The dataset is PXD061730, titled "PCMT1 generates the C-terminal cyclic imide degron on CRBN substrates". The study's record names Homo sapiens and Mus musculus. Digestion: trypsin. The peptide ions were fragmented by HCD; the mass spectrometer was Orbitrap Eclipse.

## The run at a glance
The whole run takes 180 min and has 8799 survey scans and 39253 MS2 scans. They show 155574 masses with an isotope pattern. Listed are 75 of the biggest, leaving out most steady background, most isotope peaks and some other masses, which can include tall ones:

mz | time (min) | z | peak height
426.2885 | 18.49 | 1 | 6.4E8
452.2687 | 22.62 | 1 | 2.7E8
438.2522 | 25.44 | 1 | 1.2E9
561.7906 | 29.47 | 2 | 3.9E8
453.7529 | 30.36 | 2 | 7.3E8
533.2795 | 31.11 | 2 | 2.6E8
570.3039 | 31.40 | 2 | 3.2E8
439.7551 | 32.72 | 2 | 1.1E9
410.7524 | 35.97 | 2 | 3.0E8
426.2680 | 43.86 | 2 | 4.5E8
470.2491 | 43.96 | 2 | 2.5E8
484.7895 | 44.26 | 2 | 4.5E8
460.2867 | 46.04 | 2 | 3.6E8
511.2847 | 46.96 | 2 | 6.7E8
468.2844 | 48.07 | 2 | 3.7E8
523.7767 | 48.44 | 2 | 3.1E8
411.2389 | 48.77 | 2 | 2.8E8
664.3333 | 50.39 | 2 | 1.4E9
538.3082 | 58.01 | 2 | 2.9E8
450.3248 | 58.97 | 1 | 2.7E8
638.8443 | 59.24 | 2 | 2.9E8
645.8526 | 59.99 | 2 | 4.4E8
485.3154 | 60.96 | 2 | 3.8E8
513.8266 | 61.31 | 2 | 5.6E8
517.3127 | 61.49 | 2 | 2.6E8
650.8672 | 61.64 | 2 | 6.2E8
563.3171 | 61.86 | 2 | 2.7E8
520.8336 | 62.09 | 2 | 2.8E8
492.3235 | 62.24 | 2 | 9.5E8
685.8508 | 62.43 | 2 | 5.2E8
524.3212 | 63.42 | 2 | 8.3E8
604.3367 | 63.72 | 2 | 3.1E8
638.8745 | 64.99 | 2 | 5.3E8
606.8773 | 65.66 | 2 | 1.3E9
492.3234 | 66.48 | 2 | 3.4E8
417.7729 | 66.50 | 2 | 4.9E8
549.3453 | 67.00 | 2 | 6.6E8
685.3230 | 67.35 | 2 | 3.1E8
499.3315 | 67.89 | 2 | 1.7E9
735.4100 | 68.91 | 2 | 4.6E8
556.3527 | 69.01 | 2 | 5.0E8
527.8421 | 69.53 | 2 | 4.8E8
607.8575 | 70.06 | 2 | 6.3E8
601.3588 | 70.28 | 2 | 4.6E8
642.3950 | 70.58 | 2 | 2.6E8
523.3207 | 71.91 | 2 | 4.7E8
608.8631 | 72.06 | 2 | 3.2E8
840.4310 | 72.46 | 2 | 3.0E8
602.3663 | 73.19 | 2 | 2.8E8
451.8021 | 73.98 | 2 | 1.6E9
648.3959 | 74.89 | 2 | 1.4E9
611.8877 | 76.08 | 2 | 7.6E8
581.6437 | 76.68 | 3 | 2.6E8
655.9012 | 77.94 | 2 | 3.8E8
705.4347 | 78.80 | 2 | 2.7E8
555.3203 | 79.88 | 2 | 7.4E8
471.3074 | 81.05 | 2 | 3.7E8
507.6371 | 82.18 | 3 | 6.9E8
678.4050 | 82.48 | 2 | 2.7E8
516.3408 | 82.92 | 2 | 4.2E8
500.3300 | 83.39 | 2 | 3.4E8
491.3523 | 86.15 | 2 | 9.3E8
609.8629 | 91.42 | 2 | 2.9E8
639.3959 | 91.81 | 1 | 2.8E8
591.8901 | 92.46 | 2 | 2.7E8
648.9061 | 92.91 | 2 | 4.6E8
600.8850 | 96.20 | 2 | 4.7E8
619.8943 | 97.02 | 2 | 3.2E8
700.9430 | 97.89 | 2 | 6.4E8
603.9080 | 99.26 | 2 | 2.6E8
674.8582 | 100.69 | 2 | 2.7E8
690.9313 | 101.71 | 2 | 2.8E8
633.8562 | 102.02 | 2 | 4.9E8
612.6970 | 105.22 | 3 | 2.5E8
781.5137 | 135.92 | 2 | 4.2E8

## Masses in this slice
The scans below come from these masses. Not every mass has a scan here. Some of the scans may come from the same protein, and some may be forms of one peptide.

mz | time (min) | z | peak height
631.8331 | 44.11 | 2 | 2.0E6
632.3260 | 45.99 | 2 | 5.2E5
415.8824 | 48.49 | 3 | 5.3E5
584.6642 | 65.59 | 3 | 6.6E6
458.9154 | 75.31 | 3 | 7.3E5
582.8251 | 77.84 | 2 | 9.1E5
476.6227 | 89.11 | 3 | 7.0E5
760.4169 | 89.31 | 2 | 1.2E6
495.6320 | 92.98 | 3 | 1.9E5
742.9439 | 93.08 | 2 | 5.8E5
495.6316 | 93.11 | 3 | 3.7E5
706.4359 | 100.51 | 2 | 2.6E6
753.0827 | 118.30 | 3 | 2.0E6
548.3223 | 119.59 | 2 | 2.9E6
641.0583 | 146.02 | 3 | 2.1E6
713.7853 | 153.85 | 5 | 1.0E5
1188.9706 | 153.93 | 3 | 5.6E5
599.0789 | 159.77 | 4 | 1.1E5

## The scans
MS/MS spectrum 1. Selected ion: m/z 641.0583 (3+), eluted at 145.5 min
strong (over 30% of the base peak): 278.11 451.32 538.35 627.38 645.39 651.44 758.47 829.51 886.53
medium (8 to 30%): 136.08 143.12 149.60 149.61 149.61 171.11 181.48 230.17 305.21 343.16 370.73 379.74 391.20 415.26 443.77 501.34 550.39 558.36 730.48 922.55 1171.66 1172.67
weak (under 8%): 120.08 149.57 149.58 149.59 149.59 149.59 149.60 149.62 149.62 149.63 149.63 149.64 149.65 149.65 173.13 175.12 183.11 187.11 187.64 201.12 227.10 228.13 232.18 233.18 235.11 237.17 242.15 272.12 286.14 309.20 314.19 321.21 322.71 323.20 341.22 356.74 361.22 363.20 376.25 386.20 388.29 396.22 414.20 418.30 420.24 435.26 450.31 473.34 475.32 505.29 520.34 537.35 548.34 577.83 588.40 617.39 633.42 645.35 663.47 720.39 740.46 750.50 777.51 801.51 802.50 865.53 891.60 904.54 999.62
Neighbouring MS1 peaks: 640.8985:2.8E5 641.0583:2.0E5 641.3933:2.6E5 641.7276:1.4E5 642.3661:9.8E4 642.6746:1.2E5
Proposed peptide: (+304.21)-PVGSLAGIGDVLSK(+304.21)
How sure: probable
Other contenders: none close
Identified fragments: 143.12 int(GI-CO), 171.11 int(GI), 173.13 int(SL-CO), 183.11 int(SL-H2O), 201.12 int(SL), 228.13 int(GIG), 242.15 int(LAG), 272.12 int(GDV), 286.14 int(IGD), 305.21 intact tag, 343.16 int(GIGD), 451.32 y(1), 473.34 a(2), 501.34 b(2), 520.34 y(2)-H2O, 538.35 y(2), 558.36 b(3), 617.39 a(4), 627.38 b(4)-H2O, 633.42 y(3)-H2O, 645.39 b(4), 651.44 y(3), 730.48 a(5), 740.46 b(5)-H2O, 750.50 y(4), 758.47 b(5), 801.51 a(6), 829.51 b(6), 865.53 y(5), 886.53 b(7), 904.54 y(6)-H2O, 922.55 y(6), 999.62 b(8), 1171.66 b(10), 1172.67 b(10) 13C

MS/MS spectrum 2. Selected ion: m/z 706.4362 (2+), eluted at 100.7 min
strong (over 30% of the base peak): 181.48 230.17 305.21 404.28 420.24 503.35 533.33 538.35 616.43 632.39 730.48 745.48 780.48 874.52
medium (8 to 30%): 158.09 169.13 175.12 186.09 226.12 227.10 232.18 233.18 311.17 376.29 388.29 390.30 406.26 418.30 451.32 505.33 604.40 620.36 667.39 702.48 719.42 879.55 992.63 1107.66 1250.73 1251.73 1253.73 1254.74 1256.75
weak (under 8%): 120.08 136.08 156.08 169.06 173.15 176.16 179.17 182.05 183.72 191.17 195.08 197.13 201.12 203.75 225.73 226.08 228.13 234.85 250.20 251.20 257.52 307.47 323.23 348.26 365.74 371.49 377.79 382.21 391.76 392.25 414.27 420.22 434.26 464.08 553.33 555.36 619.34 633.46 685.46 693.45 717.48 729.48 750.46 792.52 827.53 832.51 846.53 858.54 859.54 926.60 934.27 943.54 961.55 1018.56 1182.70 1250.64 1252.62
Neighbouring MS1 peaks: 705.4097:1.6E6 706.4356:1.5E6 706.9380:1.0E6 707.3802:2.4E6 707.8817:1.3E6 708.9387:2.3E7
Proposed peptide: (+304.21)-DLVLESK(+304.21)
How sure: confident
Other contenders: none close
Identified fragments: 305.21 intact tag, 392.25 a(1), 420.24 b(1), 451.32 y(1), 505.33 a(2), 533.33 b(2), 538.35 y(2), 604.40 a(3), 632.39 b(3), 667.39 y(3), 717.48 a(4), 745.48 b(4), 780.48 y(4), 846.53 a(5), 874.52 b(5), 879.55 y(5), 943.54 b(6)-H2O, 961.55 b(6), 992.63 y(6)

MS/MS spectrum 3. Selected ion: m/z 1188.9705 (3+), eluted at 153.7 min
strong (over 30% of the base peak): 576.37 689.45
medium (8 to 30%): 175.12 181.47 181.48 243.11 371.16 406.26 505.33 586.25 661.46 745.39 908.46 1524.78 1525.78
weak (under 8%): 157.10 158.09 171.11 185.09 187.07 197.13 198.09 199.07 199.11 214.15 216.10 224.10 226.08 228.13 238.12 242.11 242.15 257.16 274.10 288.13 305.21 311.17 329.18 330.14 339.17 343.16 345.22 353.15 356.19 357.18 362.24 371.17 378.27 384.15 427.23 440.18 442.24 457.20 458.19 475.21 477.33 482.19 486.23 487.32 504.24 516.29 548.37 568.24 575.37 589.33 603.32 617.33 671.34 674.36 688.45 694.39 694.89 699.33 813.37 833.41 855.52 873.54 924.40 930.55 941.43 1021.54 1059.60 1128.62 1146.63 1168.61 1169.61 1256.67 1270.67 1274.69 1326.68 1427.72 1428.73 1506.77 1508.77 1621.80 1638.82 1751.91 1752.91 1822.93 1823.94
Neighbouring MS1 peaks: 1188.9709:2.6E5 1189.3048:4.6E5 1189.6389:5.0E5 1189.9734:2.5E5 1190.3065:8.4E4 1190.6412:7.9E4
Proposed peptide: (+304.21)-TVAIPSGESQINQIALNPTGTFLYAASGNAVR
How sure: confident
Other contenders: none close
Identified fragments: 157.10 int(PS-CO), 158.09 y(1)-NH3, 171.11 int(VA), 175.12 y(1), 185.09 int(PS), 187.07 int(GE), 198.09 int(SQ-H2O), 199.11 int(PT), 214.15 int(QI-CO), 216.10 int(SQ), 224.10 int(PSG-H2O), 228.13 int(IN), 242.11 int(PSG), 242.15 int(QI), 243.11 int(NQ), 257.16 y(2)-NH3, 274.10 int(SGE), 305.21 intact tag, 311.17 int(SQI-H2O), 329.18 int(SQI), 330.14 int(ASGN), 345.22 y(3), 356.19 int(QIN), 357.18 int(PTGT), 371.16 int(PSGE), 378.27 a(1), 406.26 b(1), 427.23 int(NQIA), 442.24 y(4)-NH3, 458.19 int(PSGES), 477.33 a(2), 487.32 b(2)-H2O, 504.24 int(PTGTF), 505.33 b(2), 516.29 y(5), 548.37 a(3), 576.37 b(3), 586.25 int(PSGESQ), 603.32 y(6), 617.33 int(PTGTFL), 661.46 a(4), 674.36 y(7), 689.45 b(4), 745.39 y(8), 855.52 b(6)-H2O, 873.54 b(6), 908.46 y(9), 930.55 b(7), 1021.54 y(10), 1059.60 b(8), 1128.62 b(9)-H2O, 1146.63 b(9), 1168.61 y(11), 1169.61 y(11) 13C, 1256.67 b(10)-H2O, 1274.69 b(10), 1326.68 y(13), 1427.72 y(14), 1506.77 y(15)-H2O, 1524.78 y(15), 1525.78 y(15) 13C, 1621.80 y(16)-NH3, 1638.82 y(16), 1751.91 y(17), 1752.91 y(17) 13C, 1822.93 y(18)

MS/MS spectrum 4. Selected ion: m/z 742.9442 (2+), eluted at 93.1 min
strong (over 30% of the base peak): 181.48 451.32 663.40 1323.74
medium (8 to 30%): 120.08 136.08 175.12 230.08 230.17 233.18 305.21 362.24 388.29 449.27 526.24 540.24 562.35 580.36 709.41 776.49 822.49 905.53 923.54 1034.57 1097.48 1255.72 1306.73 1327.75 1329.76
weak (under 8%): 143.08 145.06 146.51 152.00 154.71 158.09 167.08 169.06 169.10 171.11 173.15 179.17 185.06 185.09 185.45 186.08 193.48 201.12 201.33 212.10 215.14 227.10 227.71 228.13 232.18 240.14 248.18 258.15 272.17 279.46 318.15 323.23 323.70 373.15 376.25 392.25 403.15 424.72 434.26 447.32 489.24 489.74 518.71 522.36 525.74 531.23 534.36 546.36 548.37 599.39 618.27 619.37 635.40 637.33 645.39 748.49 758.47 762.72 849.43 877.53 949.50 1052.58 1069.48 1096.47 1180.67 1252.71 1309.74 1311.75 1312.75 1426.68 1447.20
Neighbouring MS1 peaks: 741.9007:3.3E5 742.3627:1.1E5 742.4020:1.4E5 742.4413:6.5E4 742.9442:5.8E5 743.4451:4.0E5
Proposed peptide: (+304.21)-GSLTLEEK(+304.21)
How sure: confident
Other contenders: none close
Identified fragments: 305.21 intact tag, 362.24 b(1), 449.27 b(2), 451.32 y(1), 534.36 a(3), 562.35 b(3), 580.36 y(2), 635.40 a(4), 645.39 b(4)-H2O, 663.40 b(4), 709.41 y(3), 748.49 a(5), 758.47 b(5)-H2O, 776.49 b(5), 822.49 y(4), 877.53 a(6), 905.53 b(6), 923.54 y(5), 1034.57 b(7)

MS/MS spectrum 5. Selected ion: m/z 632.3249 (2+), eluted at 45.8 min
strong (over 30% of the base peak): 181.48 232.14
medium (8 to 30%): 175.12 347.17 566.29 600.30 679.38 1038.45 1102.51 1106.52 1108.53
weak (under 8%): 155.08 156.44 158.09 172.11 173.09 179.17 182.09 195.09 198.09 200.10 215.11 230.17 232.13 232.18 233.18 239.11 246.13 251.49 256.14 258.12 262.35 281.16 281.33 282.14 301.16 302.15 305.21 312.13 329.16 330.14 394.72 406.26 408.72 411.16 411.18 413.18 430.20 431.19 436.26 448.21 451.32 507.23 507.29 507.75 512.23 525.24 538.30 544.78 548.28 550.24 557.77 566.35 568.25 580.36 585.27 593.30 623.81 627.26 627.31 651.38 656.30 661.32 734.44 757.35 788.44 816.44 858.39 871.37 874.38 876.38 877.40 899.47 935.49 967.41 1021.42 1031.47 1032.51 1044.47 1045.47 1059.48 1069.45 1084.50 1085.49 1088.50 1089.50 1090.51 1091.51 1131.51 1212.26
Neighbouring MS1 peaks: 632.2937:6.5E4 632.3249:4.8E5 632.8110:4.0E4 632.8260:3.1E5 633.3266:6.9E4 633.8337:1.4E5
Proposed peptide: (+304.21)-TC(+57.02)IHTN(+0.98)GR
How sure: confident
Other contenders: none close
Identified fragments: 158.09 y(1)-NH3, 175.12 y(1), 215.11 y(2)-NH3, 232.14 y(2), 239.11 int(HT), 305.21 intact tag, 329.16 y(3)-H2O, 330.14 y(3)-NH3, 347.17 y(3), 406.26 b(1), 408.72 b(4)(2+), 411.16 int(HTN(+0.98)G), 411.18 int(C(+57.02)IH), 430.20 y(4)-H2O, 431.19 y(4)-NH3, 448.21 y(4), 507.75 b(6)-H2O(2+), 512.23 int(C(+57.02)IHT), 538.30 a(2), 548.28 b(2)-H2O, 566.29 b(2), 568.25 y(5)-NH3, 585.27 y(5), 623.81 precursor-NH3(2+), 651.38 a(3), 679.38 b(3), 788.44 a(4), 816.44 b(4), 858.39 y(7), 899.47 b(5)-H2O, 1032.51 b(6)

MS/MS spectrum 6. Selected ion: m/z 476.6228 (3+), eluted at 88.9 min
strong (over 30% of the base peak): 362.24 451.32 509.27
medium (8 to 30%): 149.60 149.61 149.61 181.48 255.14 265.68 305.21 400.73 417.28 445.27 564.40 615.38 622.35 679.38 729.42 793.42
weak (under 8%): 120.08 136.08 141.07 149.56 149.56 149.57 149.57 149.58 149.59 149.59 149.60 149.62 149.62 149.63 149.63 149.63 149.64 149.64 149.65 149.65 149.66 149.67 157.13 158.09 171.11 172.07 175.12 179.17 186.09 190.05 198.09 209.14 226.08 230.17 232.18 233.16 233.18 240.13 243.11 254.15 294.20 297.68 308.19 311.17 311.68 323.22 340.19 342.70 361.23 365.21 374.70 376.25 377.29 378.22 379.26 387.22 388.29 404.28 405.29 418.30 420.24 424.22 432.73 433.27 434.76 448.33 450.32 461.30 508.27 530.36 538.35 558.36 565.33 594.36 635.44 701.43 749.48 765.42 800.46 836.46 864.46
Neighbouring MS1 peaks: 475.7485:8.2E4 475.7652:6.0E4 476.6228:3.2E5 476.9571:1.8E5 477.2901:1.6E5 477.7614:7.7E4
Proposed peptide: (+304.21)-GM(+15.99)LGNAIK(+304.21)
How sure: confident
Other contenders: none close
Identified fragments: 158.09 int(NA-CO), 171.11 int(LG), 172.07 int(GN), 186.09 int(NA), 243.11 int(GNA), 305.21 intact tag, 362.24 b(1), 445.27 b(2)-CH4SO, 451.32 y(1), 509.27 b(2), 558.36 b(3)-CH4SO, 564.40 y(2), 594.36 a(3), 615.38 b(4)-CH4SO, 622.35 b(3), 635.44 y(3), 679.38 b(4), 729.42 b(5)-CH4SO, 749.48 y(4), 765.42 a(5), 793.42 b(5), 800.46 b(6)-CH4SO, 836.46 a(6), 864.46 b(6)

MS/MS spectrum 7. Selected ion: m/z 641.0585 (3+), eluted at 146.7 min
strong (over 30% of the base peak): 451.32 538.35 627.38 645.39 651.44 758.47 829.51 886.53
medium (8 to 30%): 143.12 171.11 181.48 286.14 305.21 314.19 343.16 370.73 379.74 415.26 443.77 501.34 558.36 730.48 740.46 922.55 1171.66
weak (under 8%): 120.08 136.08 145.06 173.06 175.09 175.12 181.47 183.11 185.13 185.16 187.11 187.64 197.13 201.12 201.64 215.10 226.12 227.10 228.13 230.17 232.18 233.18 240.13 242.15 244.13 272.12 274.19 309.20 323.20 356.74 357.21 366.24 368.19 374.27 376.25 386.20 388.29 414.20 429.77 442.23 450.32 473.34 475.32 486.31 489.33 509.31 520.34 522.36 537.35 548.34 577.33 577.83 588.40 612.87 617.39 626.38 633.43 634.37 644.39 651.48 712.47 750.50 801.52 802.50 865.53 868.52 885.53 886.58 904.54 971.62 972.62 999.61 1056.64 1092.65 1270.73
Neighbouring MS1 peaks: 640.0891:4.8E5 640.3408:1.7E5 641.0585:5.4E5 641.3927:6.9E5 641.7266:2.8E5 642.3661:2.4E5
Same precursor as scan 1. Shared peaks include that scan's b(8), b(10), y(1), y(2), y(3), y(4), y(5) and y(6).
Proposed peptide: (+304.21)-PVGSLAGIGDVLSK(+304.21)
How sure: probable
Other contenders: none close
Identified fragments: 143.12 int(GI-CO), 145.06 int(GS), 171.11 int(GI), 173.06 int(GD), 183.11 int(SL-H2O), 185.13 int(LA), 187.11 int(DV-CO), 201.12 int(SL), 215.10 int(DV), 226.12 int(VGS-H2O), 228.13 int(GIG), 242.15 int(LAG), 244.13 int(VGS), 272.12 int(GDV), 286.14 int(IGD), 305.21 intact tag, 343.16 int(GIGD), 357.21 int(VGSL), 374.27 a(1), 451.32 y(1), 473.34 a(2), 501.34 b(2), 520.34 y(2)-H2O, 538.35 y(2), 558.36 b(3), 617.39 a(4), 627.38 b(4)-H2O, 633.43 y(3)-H2O, 645.39 b(4), 651.44 y(3), 730.48 a(5), 740.46 b(5)-H2O, 750.50 y(4), 758.47 b(5), 801.52 a(6), 829.51 b(6), 865.53 y(5), 868.52 b(7)-H2O, 886.53 b(7), 904.54 y(6)-H2O, 922.55 y(6), 971.62 a(8), 972.62 a(8) 13C, 999.61 b(8), 1056.64 b(9), 1092.65 y(8), 1171.66 b(10), 1270.73 b(11)

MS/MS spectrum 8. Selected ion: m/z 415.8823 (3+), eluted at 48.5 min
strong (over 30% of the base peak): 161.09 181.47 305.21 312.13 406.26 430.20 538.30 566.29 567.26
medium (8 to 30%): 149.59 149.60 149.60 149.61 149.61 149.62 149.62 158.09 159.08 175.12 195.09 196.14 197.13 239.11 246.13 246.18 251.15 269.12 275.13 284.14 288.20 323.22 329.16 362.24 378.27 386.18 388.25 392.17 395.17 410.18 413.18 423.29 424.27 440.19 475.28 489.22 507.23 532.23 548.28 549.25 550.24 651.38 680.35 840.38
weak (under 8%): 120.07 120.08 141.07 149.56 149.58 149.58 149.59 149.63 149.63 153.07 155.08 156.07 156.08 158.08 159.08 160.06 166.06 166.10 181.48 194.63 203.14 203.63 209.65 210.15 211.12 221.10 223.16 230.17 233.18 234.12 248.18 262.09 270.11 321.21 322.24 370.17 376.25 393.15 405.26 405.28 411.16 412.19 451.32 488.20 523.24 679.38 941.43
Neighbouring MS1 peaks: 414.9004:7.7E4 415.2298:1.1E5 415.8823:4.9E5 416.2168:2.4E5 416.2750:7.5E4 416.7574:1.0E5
Against scan 5, the neutral mass is about 18.01 Da lighter. The peaks in common include scan 5's b(1), b(2), b(3) and y(1). Moved by the same mass: that scan's y(3) to 329.16, y(4) to 430.20, y(5) to 567.26, y(7) to 840.38.
Proposed peptide: (+304.21)-TC(+57.02)IHTN(-17.03)GR
How sure: likely
Other contenders: none close
Identified fragments: 158.09 y(1)-NH3, 175.12 y(1), 211.12 int(HT-CO), 221.10 int(HT-H2O), 223.16 int(IH-CO), 239.11 int(HT), 251.15 int(IH), 275.13 y(5)-H2O(2+), 284.14 y(5)(2+), 305.21 intact tag, 312.13 y(3)-NH3, 329.16 y(3), 378.27 a(1), 393.15 int(HTN(-17.03)G), 406.26 b(1), 412.19 y(4)-H2O, 413.18 y(4)-NH3, 430.20 y(4), 538.30 a(2), 548.28 b(2)-H2O, 549.25 y(5)-H2O, 550.24 y(5)-NH3, 566.29 b(2), 567.26 y(5), 651.38 a(3), 679.38 b(3), 680.35 y(6), 840.38 y(7)

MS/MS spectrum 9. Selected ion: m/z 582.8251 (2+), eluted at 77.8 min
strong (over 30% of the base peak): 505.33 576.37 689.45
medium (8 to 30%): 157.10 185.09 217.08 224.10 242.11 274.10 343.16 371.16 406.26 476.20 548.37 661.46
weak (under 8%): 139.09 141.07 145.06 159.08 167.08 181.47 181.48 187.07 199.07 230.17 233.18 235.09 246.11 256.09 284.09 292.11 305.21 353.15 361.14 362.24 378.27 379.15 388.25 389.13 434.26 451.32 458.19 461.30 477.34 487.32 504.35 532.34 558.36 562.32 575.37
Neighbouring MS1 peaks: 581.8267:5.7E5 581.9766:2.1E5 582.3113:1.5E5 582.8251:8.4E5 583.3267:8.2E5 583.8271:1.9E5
Against scan 3, this peptide measures about 2400.25 Da lighter. The peaks in common include that scan's b(1), b(2), b(3) and b(4).
Proposed peptide: (+304.21)-TVAIPSGES
How sure: confident
Other contenders: none close
Identified fragments: 145.06 int(SG), 157.10 int(PS-CO), 159.08 int(GE-CO), 167.08 int(PS-H2O), 185.09 int(PS), 187.07 int(GE), 217.08 y(2)-H2O, 224.10 int(PSG-H2O), 235.09 y(2), 242.11 int(PSG), 274.10 y(3)-H2O, 292.11 y(3), 305.21 intact tag, 361.14 y(4)-H2O, 371.16 int(PSGE), 378.27 a(1), 379.15 y(4), 406.26 b(1), 458.19 y(5)-H2O, 476.20 y(5), 477.34 a(2), 487.32 b(2)-H2O, 505.33 b(2), 548.37 a(3), 558.36 b(3)-H2O, 576.37 b(3), 661.46 a(4), 689.45 b(4)

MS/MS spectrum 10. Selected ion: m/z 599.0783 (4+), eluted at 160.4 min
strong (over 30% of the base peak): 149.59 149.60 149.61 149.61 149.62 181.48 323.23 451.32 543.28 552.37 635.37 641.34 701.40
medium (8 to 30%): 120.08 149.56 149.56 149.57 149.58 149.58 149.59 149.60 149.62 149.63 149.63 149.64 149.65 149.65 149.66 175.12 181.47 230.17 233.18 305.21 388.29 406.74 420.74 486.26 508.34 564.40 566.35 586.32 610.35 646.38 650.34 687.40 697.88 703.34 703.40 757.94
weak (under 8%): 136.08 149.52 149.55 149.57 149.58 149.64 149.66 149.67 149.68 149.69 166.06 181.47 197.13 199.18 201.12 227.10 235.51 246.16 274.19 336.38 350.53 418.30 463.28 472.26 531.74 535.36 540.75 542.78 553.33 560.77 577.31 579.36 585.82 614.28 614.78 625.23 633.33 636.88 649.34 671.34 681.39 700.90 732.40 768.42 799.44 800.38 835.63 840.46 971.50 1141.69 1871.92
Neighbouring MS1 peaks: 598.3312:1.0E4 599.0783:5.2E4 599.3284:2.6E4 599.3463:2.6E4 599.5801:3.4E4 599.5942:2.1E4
Proposed peptide: unknown

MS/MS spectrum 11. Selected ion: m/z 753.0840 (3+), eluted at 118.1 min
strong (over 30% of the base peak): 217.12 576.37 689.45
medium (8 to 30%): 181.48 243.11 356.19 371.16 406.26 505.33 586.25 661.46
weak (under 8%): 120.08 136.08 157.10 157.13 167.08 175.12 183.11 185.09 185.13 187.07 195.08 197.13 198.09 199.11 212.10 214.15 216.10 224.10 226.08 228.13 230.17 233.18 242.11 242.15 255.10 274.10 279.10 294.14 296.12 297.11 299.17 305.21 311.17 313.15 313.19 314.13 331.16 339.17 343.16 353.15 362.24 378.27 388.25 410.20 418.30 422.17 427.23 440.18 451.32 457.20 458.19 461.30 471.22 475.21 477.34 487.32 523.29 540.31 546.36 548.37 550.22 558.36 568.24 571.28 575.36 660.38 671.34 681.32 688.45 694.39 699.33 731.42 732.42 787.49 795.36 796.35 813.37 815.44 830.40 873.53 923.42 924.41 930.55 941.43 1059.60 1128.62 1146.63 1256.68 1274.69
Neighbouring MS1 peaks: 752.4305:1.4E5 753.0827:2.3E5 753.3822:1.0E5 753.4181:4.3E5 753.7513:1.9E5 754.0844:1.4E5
Against scan 9, this peptide measures about 1092.59 Da heavier. Shared peaks include that scan's b(1), b(2), b(3) and b(4).
Proposed peptide: (+304.21)-TVAIPSGESQINQIALNPT
How sure: confident
Other contenders: none close
Identified fragments: 157.10 int(PS-CO), 157.13 int(AI-CO), 167.08 int(PS-H2O), 185.09 int(PS), 185.13 int(AI), 187.07 int(GE), 198.09 int(SQ-H2O), 199.11 y(2)-H2O, 212.10 int(NP), 214.15 int(QI-CO), 216.10 int(SQ), 217.12 y(2), 224.10 int(PSG-H2O), 228.13 int(IN), 242.11 int(PSG), 242.15 int(QI), 243.11 int(NQ), 274.10 int(SGE), 299.17 int(ALN), 305.21 intact tag, 313.15 y(3)-H2O, 313.19 int(QIA), 314.13 y(3)-NH3, 331.16 y(3), 356.19 int(QIN), 371.16 int(PSGE), 378.27 a(1), 406.26 b(1), 427.23 int(NQIA), 458.19 int(PSGES), 477.34 a(2), 487.32 b(2)-H2O, 505.33 b(2), 548.37 a(3), 558.36 b(3)-H2O, 576.37 b(3), 586.25 int(PSGESQ), 661.46 a(4), 689.45 b(4), 873.53 b(6), 930.55 b(7), 1059.60 b(8), 1128.62 b(9)-H2O, 1146.63 b(9), 1256.68 b(10)-H2O, 1274.69 b(10)

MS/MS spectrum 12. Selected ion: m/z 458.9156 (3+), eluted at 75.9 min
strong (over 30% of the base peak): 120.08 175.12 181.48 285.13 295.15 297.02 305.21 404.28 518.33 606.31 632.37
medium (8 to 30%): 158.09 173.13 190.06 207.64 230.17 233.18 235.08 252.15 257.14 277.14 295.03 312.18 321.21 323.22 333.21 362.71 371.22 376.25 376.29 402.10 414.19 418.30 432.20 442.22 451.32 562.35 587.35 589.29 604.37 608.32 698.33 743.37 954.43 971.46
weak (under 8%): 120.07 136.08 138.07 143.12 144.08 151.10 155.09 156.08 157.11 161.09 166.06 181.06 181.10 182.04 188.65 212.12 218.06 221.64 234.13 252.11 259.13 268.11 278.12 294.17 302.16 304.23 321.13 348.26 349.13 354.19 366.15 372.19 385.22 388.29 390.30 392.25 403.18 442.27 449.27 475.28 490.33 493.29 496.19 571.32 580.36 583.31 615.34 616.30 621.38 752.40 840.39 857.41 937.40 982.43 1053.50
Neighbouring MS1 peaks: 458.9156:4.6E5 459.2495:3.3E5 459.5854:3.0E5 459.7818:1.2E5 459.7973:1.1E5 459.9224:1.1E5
Proposed peptide: (+304.21)-VNNHFFHR
How sure: confident
Other contenders: none close
Identified fragments: 120.08 immonium F, 157.11 y(1)-H2O, 158.09 y(1)-NH3, 175.12 y(1), 252.11 int(NH), 257.14 int(HF-CO), 285.13 int(HF), 294.17 y(2)-H2O, 295.15 y(2)-NH3, 305.21 intact tag, 312.18 y(2), 366.15 int(NNH), 372.19 y(5)(2+), 376.29 a(1), 385.22 b(4)(2+), 404.28 b(1), 432.20 int(HFF), 442.22 y(3)-NH3, 490.33 a(2), 518.33 b(2), 589.29 y(4)-NH3, 604.37 a(3), 606.31 y(4), 615.34 b(3)-NH3, 632.37 b(3), 743.37 y(5), 752.40 b(4)-NH3, 840.39 y(6)-NH3, 857.41 y(6), 954.43 y(7)-NH3, 971.46 y(7)

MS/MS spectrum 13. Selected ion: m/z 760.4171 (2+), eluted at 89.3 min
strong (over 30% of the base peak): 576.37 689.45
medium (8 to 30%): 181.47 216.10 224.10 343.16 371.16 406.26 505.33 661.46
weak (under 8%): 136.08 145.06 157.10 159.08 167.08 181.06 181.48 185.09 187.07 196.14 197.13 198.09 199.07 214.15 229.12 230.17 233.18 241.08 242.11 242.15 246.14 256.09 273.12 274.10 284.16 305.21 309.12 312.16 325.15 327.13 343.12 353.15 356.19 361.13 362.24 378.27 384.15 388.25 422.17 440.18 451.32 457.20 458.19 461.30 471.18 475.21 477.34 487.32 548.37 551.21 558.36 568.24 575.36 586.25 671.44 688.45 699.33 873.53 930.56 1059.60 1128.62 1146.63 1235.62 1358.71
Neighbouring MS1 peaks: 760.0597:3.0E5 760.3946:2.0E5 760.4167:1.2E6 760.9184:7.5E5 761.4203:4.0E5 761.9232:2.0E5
Compared with scan 9, the neutral mass is about 355.18 Da heavier. Recurring here: scan 9's b(1), b(2), b(3) and b(4).
Proposed peptide: (+304.21)-TVAIPSGESQIN
How sure: confident
Other contenders: none close
Identified fragments: 145.06 int(SG), 157.10 int(PS-CO), 159.08 int(GE-CO), 167.08 int(PS-H2O), 185.09 int(PS), 187.07 int(GE), 198.09 int(SQ-H2O), 214.15 int(QI-CO), 216.10 int(SQ), 224.10 int(PSG-H2O), 229.12 y(2)-NH3, 242.11 int(PSG), 242.15 int(QI), 246.14 y(2), 256.09 int(SGE-H2O), 274.10 int(SGE), 305.21 intact tag, 356.19 y(3)-H2O, 361.13 int(SGES), 371.16 int(PSGE), 378.27 a(1), 406.26 b(1), 458.19 int(PSGES), 477.34 a(2), 487.32 b(2)-H2O, 505.33 b(2), 548.37 a(3), 558.36 b(3)-H2O, 576.37 b(3), 586.25 int(PSGESQ), 661.46 a(4), 671.44 b(4)-H2O, 689.45 b(4), 873.53 b(6), 930.56 b(7), 1059.60 b(8), 1128.62 b(9)-H2O, 1146.63 b(9)

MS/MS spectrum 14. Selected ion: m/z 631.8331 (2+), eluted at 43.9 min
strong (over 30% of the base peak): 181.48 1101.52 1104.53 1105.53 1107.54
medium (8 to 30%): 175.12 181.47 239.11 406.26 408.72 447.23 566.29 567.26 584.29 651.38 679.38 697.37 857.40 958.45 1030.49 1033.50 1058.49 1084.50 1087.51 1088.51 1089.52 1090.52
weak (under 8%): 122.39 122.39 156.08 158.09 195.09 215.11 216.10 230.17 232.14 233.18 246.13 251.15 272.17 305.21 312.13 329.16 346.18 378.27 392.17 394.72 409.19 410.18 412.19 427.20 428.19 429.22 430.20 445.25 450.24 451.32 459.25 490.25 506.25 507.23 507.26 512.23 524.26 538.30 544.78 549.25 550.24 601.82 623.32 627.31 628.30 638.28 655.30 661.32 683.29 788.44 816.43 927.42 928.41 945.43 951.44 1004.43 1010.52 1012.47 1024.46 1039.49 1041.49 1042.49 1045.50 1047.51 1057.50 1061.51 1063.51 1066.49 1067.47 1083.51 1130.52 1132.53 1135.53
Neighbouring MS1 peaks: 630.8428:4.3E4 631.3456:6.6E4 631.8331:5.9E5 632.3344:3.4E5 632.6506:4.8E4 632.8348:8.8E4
Relative to scan 5, this peptide measures about 0.98 Da lighter. Shared peaks include scan 5's b(1), b(2), b(3), b(4), b(4)(2+), y(1) and y(2). Moved by the same mass: scan 5's y(3) to 346.18, y(4) to 447.23, y(5) to 584.29, y(7) to 857.40.
Proposed peptide: (+304.21)-TC(+57.02)IHTNGR
How sure: confident
Other contenders: none close
Identified fragments: 158.09 y(1)-NH3, 175.12 y(1), 215.11 y(2)-NH3, 232.14 y(2), 305.21 intact tag, 329.16 y(3)-NH3, 346.18 y(3), 378.27 a(1), 406.26 b(1), 408.72 b(4)(2+), 410.18 int(HTNG), 429.22 y(4)-H2O, 430.20 y(4)-NH3, 447.23 y(4), 450.24 b(5)-H2O(2+), 459.25 b(5)(2+), 507.26 b(6)-H2O(2+), 512.23 int(C(+57.02)IHT), 538.30 a(2), 544.78 b(7)(2+), 566.29 b(2), 567.26 y(5)-NH3, 584.29 y(5), 623.32 precursor-NH3(2+), 651.38 a(3), 679.38 b(3), 697.37 y(6), 788.44 a(4), 816.43 b(4), 857.40 y(7)

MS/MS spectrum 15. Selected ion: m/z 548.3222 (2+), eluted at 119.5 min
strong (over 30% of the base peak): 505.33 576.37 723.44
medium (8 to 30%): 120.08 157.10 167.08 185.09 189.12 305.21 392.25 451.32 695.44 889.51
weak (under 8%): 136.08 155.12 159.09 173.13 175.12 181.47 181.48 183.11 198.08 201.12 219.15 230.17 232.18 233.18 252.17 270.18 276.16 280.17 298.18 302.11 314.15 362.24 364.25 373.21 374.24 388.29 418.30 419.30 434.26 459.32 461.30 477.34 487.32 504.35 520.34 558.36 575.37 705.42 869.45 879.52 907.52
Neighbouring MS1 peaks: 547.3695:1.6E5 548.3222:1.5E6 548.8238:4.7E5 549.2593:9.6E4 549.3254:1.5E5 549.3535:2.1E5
Proposed peptide: (+304.21)-SIAFPSIG
How sure: confident
Other contenders: none close
Identified fragments: 120.08 immonium F, 157.10 int(PS-CO), 167.08 int(PS-H2O), 173.13 int(SI-CO), 183.11 int(SI-H2O), 185.09 int(PS), 189.12 y(2), 201.12 int(SI), 276.16 y(3), 280.17 int(PSI-H2O), 298.18 int(PSI), 305.21 intact tag, 364.25 a(1), 373.21 y(4), 392.25 b(1), 477.34 a(2), 487.32 b(2)-H2O, 505.33 b(2), 558.36 b(3)-H2O, 576.37 b(3), 695.44 a(4), 705.42 b(4)-H2O, 723.44 b(4), 879.52 a(6), 889.51 b(6)-H2O, 907.52 b(6)

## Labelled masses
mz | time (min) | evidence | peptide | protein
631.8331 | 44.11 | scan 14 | (+304.21)-TC(+57.02)IHTNGR | Ctsb
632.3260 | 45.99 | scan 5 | (+304.21)-TC(+57.02)IHTN(+0.98)GR | Ctsb
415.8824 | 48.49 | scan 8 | (+304.21)-TC(+57.02)IHTN(-17.03)GR (uncertain) | Ctsb, if the peptide is right
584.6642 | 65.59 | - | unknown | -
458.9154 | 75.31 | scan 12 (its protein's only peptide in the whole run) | (+304.21)-VNNHFFHR | Pip4k2c (rests on one peptide)
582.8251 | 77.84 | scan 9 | (+304.21)-TVAIPSGES | Kif21a
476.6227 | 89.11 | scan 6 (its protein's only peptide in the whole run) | (+304.21)-GM(+15.99)LGNAIK(+304.21) | Gpx4 (rests on one peptide)
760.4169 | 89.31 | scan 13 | (+304.21)-TVAIPSGESQIN | Kif21a
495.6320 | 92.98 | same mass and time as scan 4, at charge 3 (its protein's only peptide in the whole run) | (+304.21)-GSLTLEEK(+304.21) | Scyl2 (rests on one peptide)
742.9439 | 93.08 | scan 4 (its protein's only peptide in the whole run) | (+304.21)-GSLTLEEK(+304.21) | Scyl2 (rests on one peptide)
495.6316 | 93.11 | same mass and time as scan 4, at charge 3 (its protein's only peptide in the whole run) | (+304.21)-GSLTLEEK(+304.21) | Scyl2 (rests on one peptide)
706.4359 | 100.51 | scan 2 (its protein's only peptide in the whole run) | (+304.21)-DLVLESK(+304.21) | Ppp1r12c (rests on one peptide)
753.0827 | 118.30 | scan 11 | (+304.21)-TVAIPSGESQINQIALNPT | Kif21a
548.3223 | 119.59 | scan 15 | (+304.21)-SIAFPSIG | Macroh2a1
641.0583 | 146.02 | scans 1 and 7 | (+304.21)-PVGSLAGIGDVLSK(+304.21) | -
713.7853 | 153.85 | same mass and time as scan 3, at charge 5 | (+304.21)-TVAIPSGESQINQIALNPTGTFLYAASGNAVR | Kif21a
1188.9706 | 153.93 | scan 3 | (+304.21)-TVAIPSGESQINQIALNPTGTFLYAASGNAVR | Kif21a
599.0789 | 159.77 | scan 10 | unknown | -

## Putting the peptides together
- Scans 3, 9, 11 and 13: 4 peptides of Kinesin-like protein KIF21A (Kif21a, Q9QXL2). These scans cover residues 1442-1473 of its 1672 residues.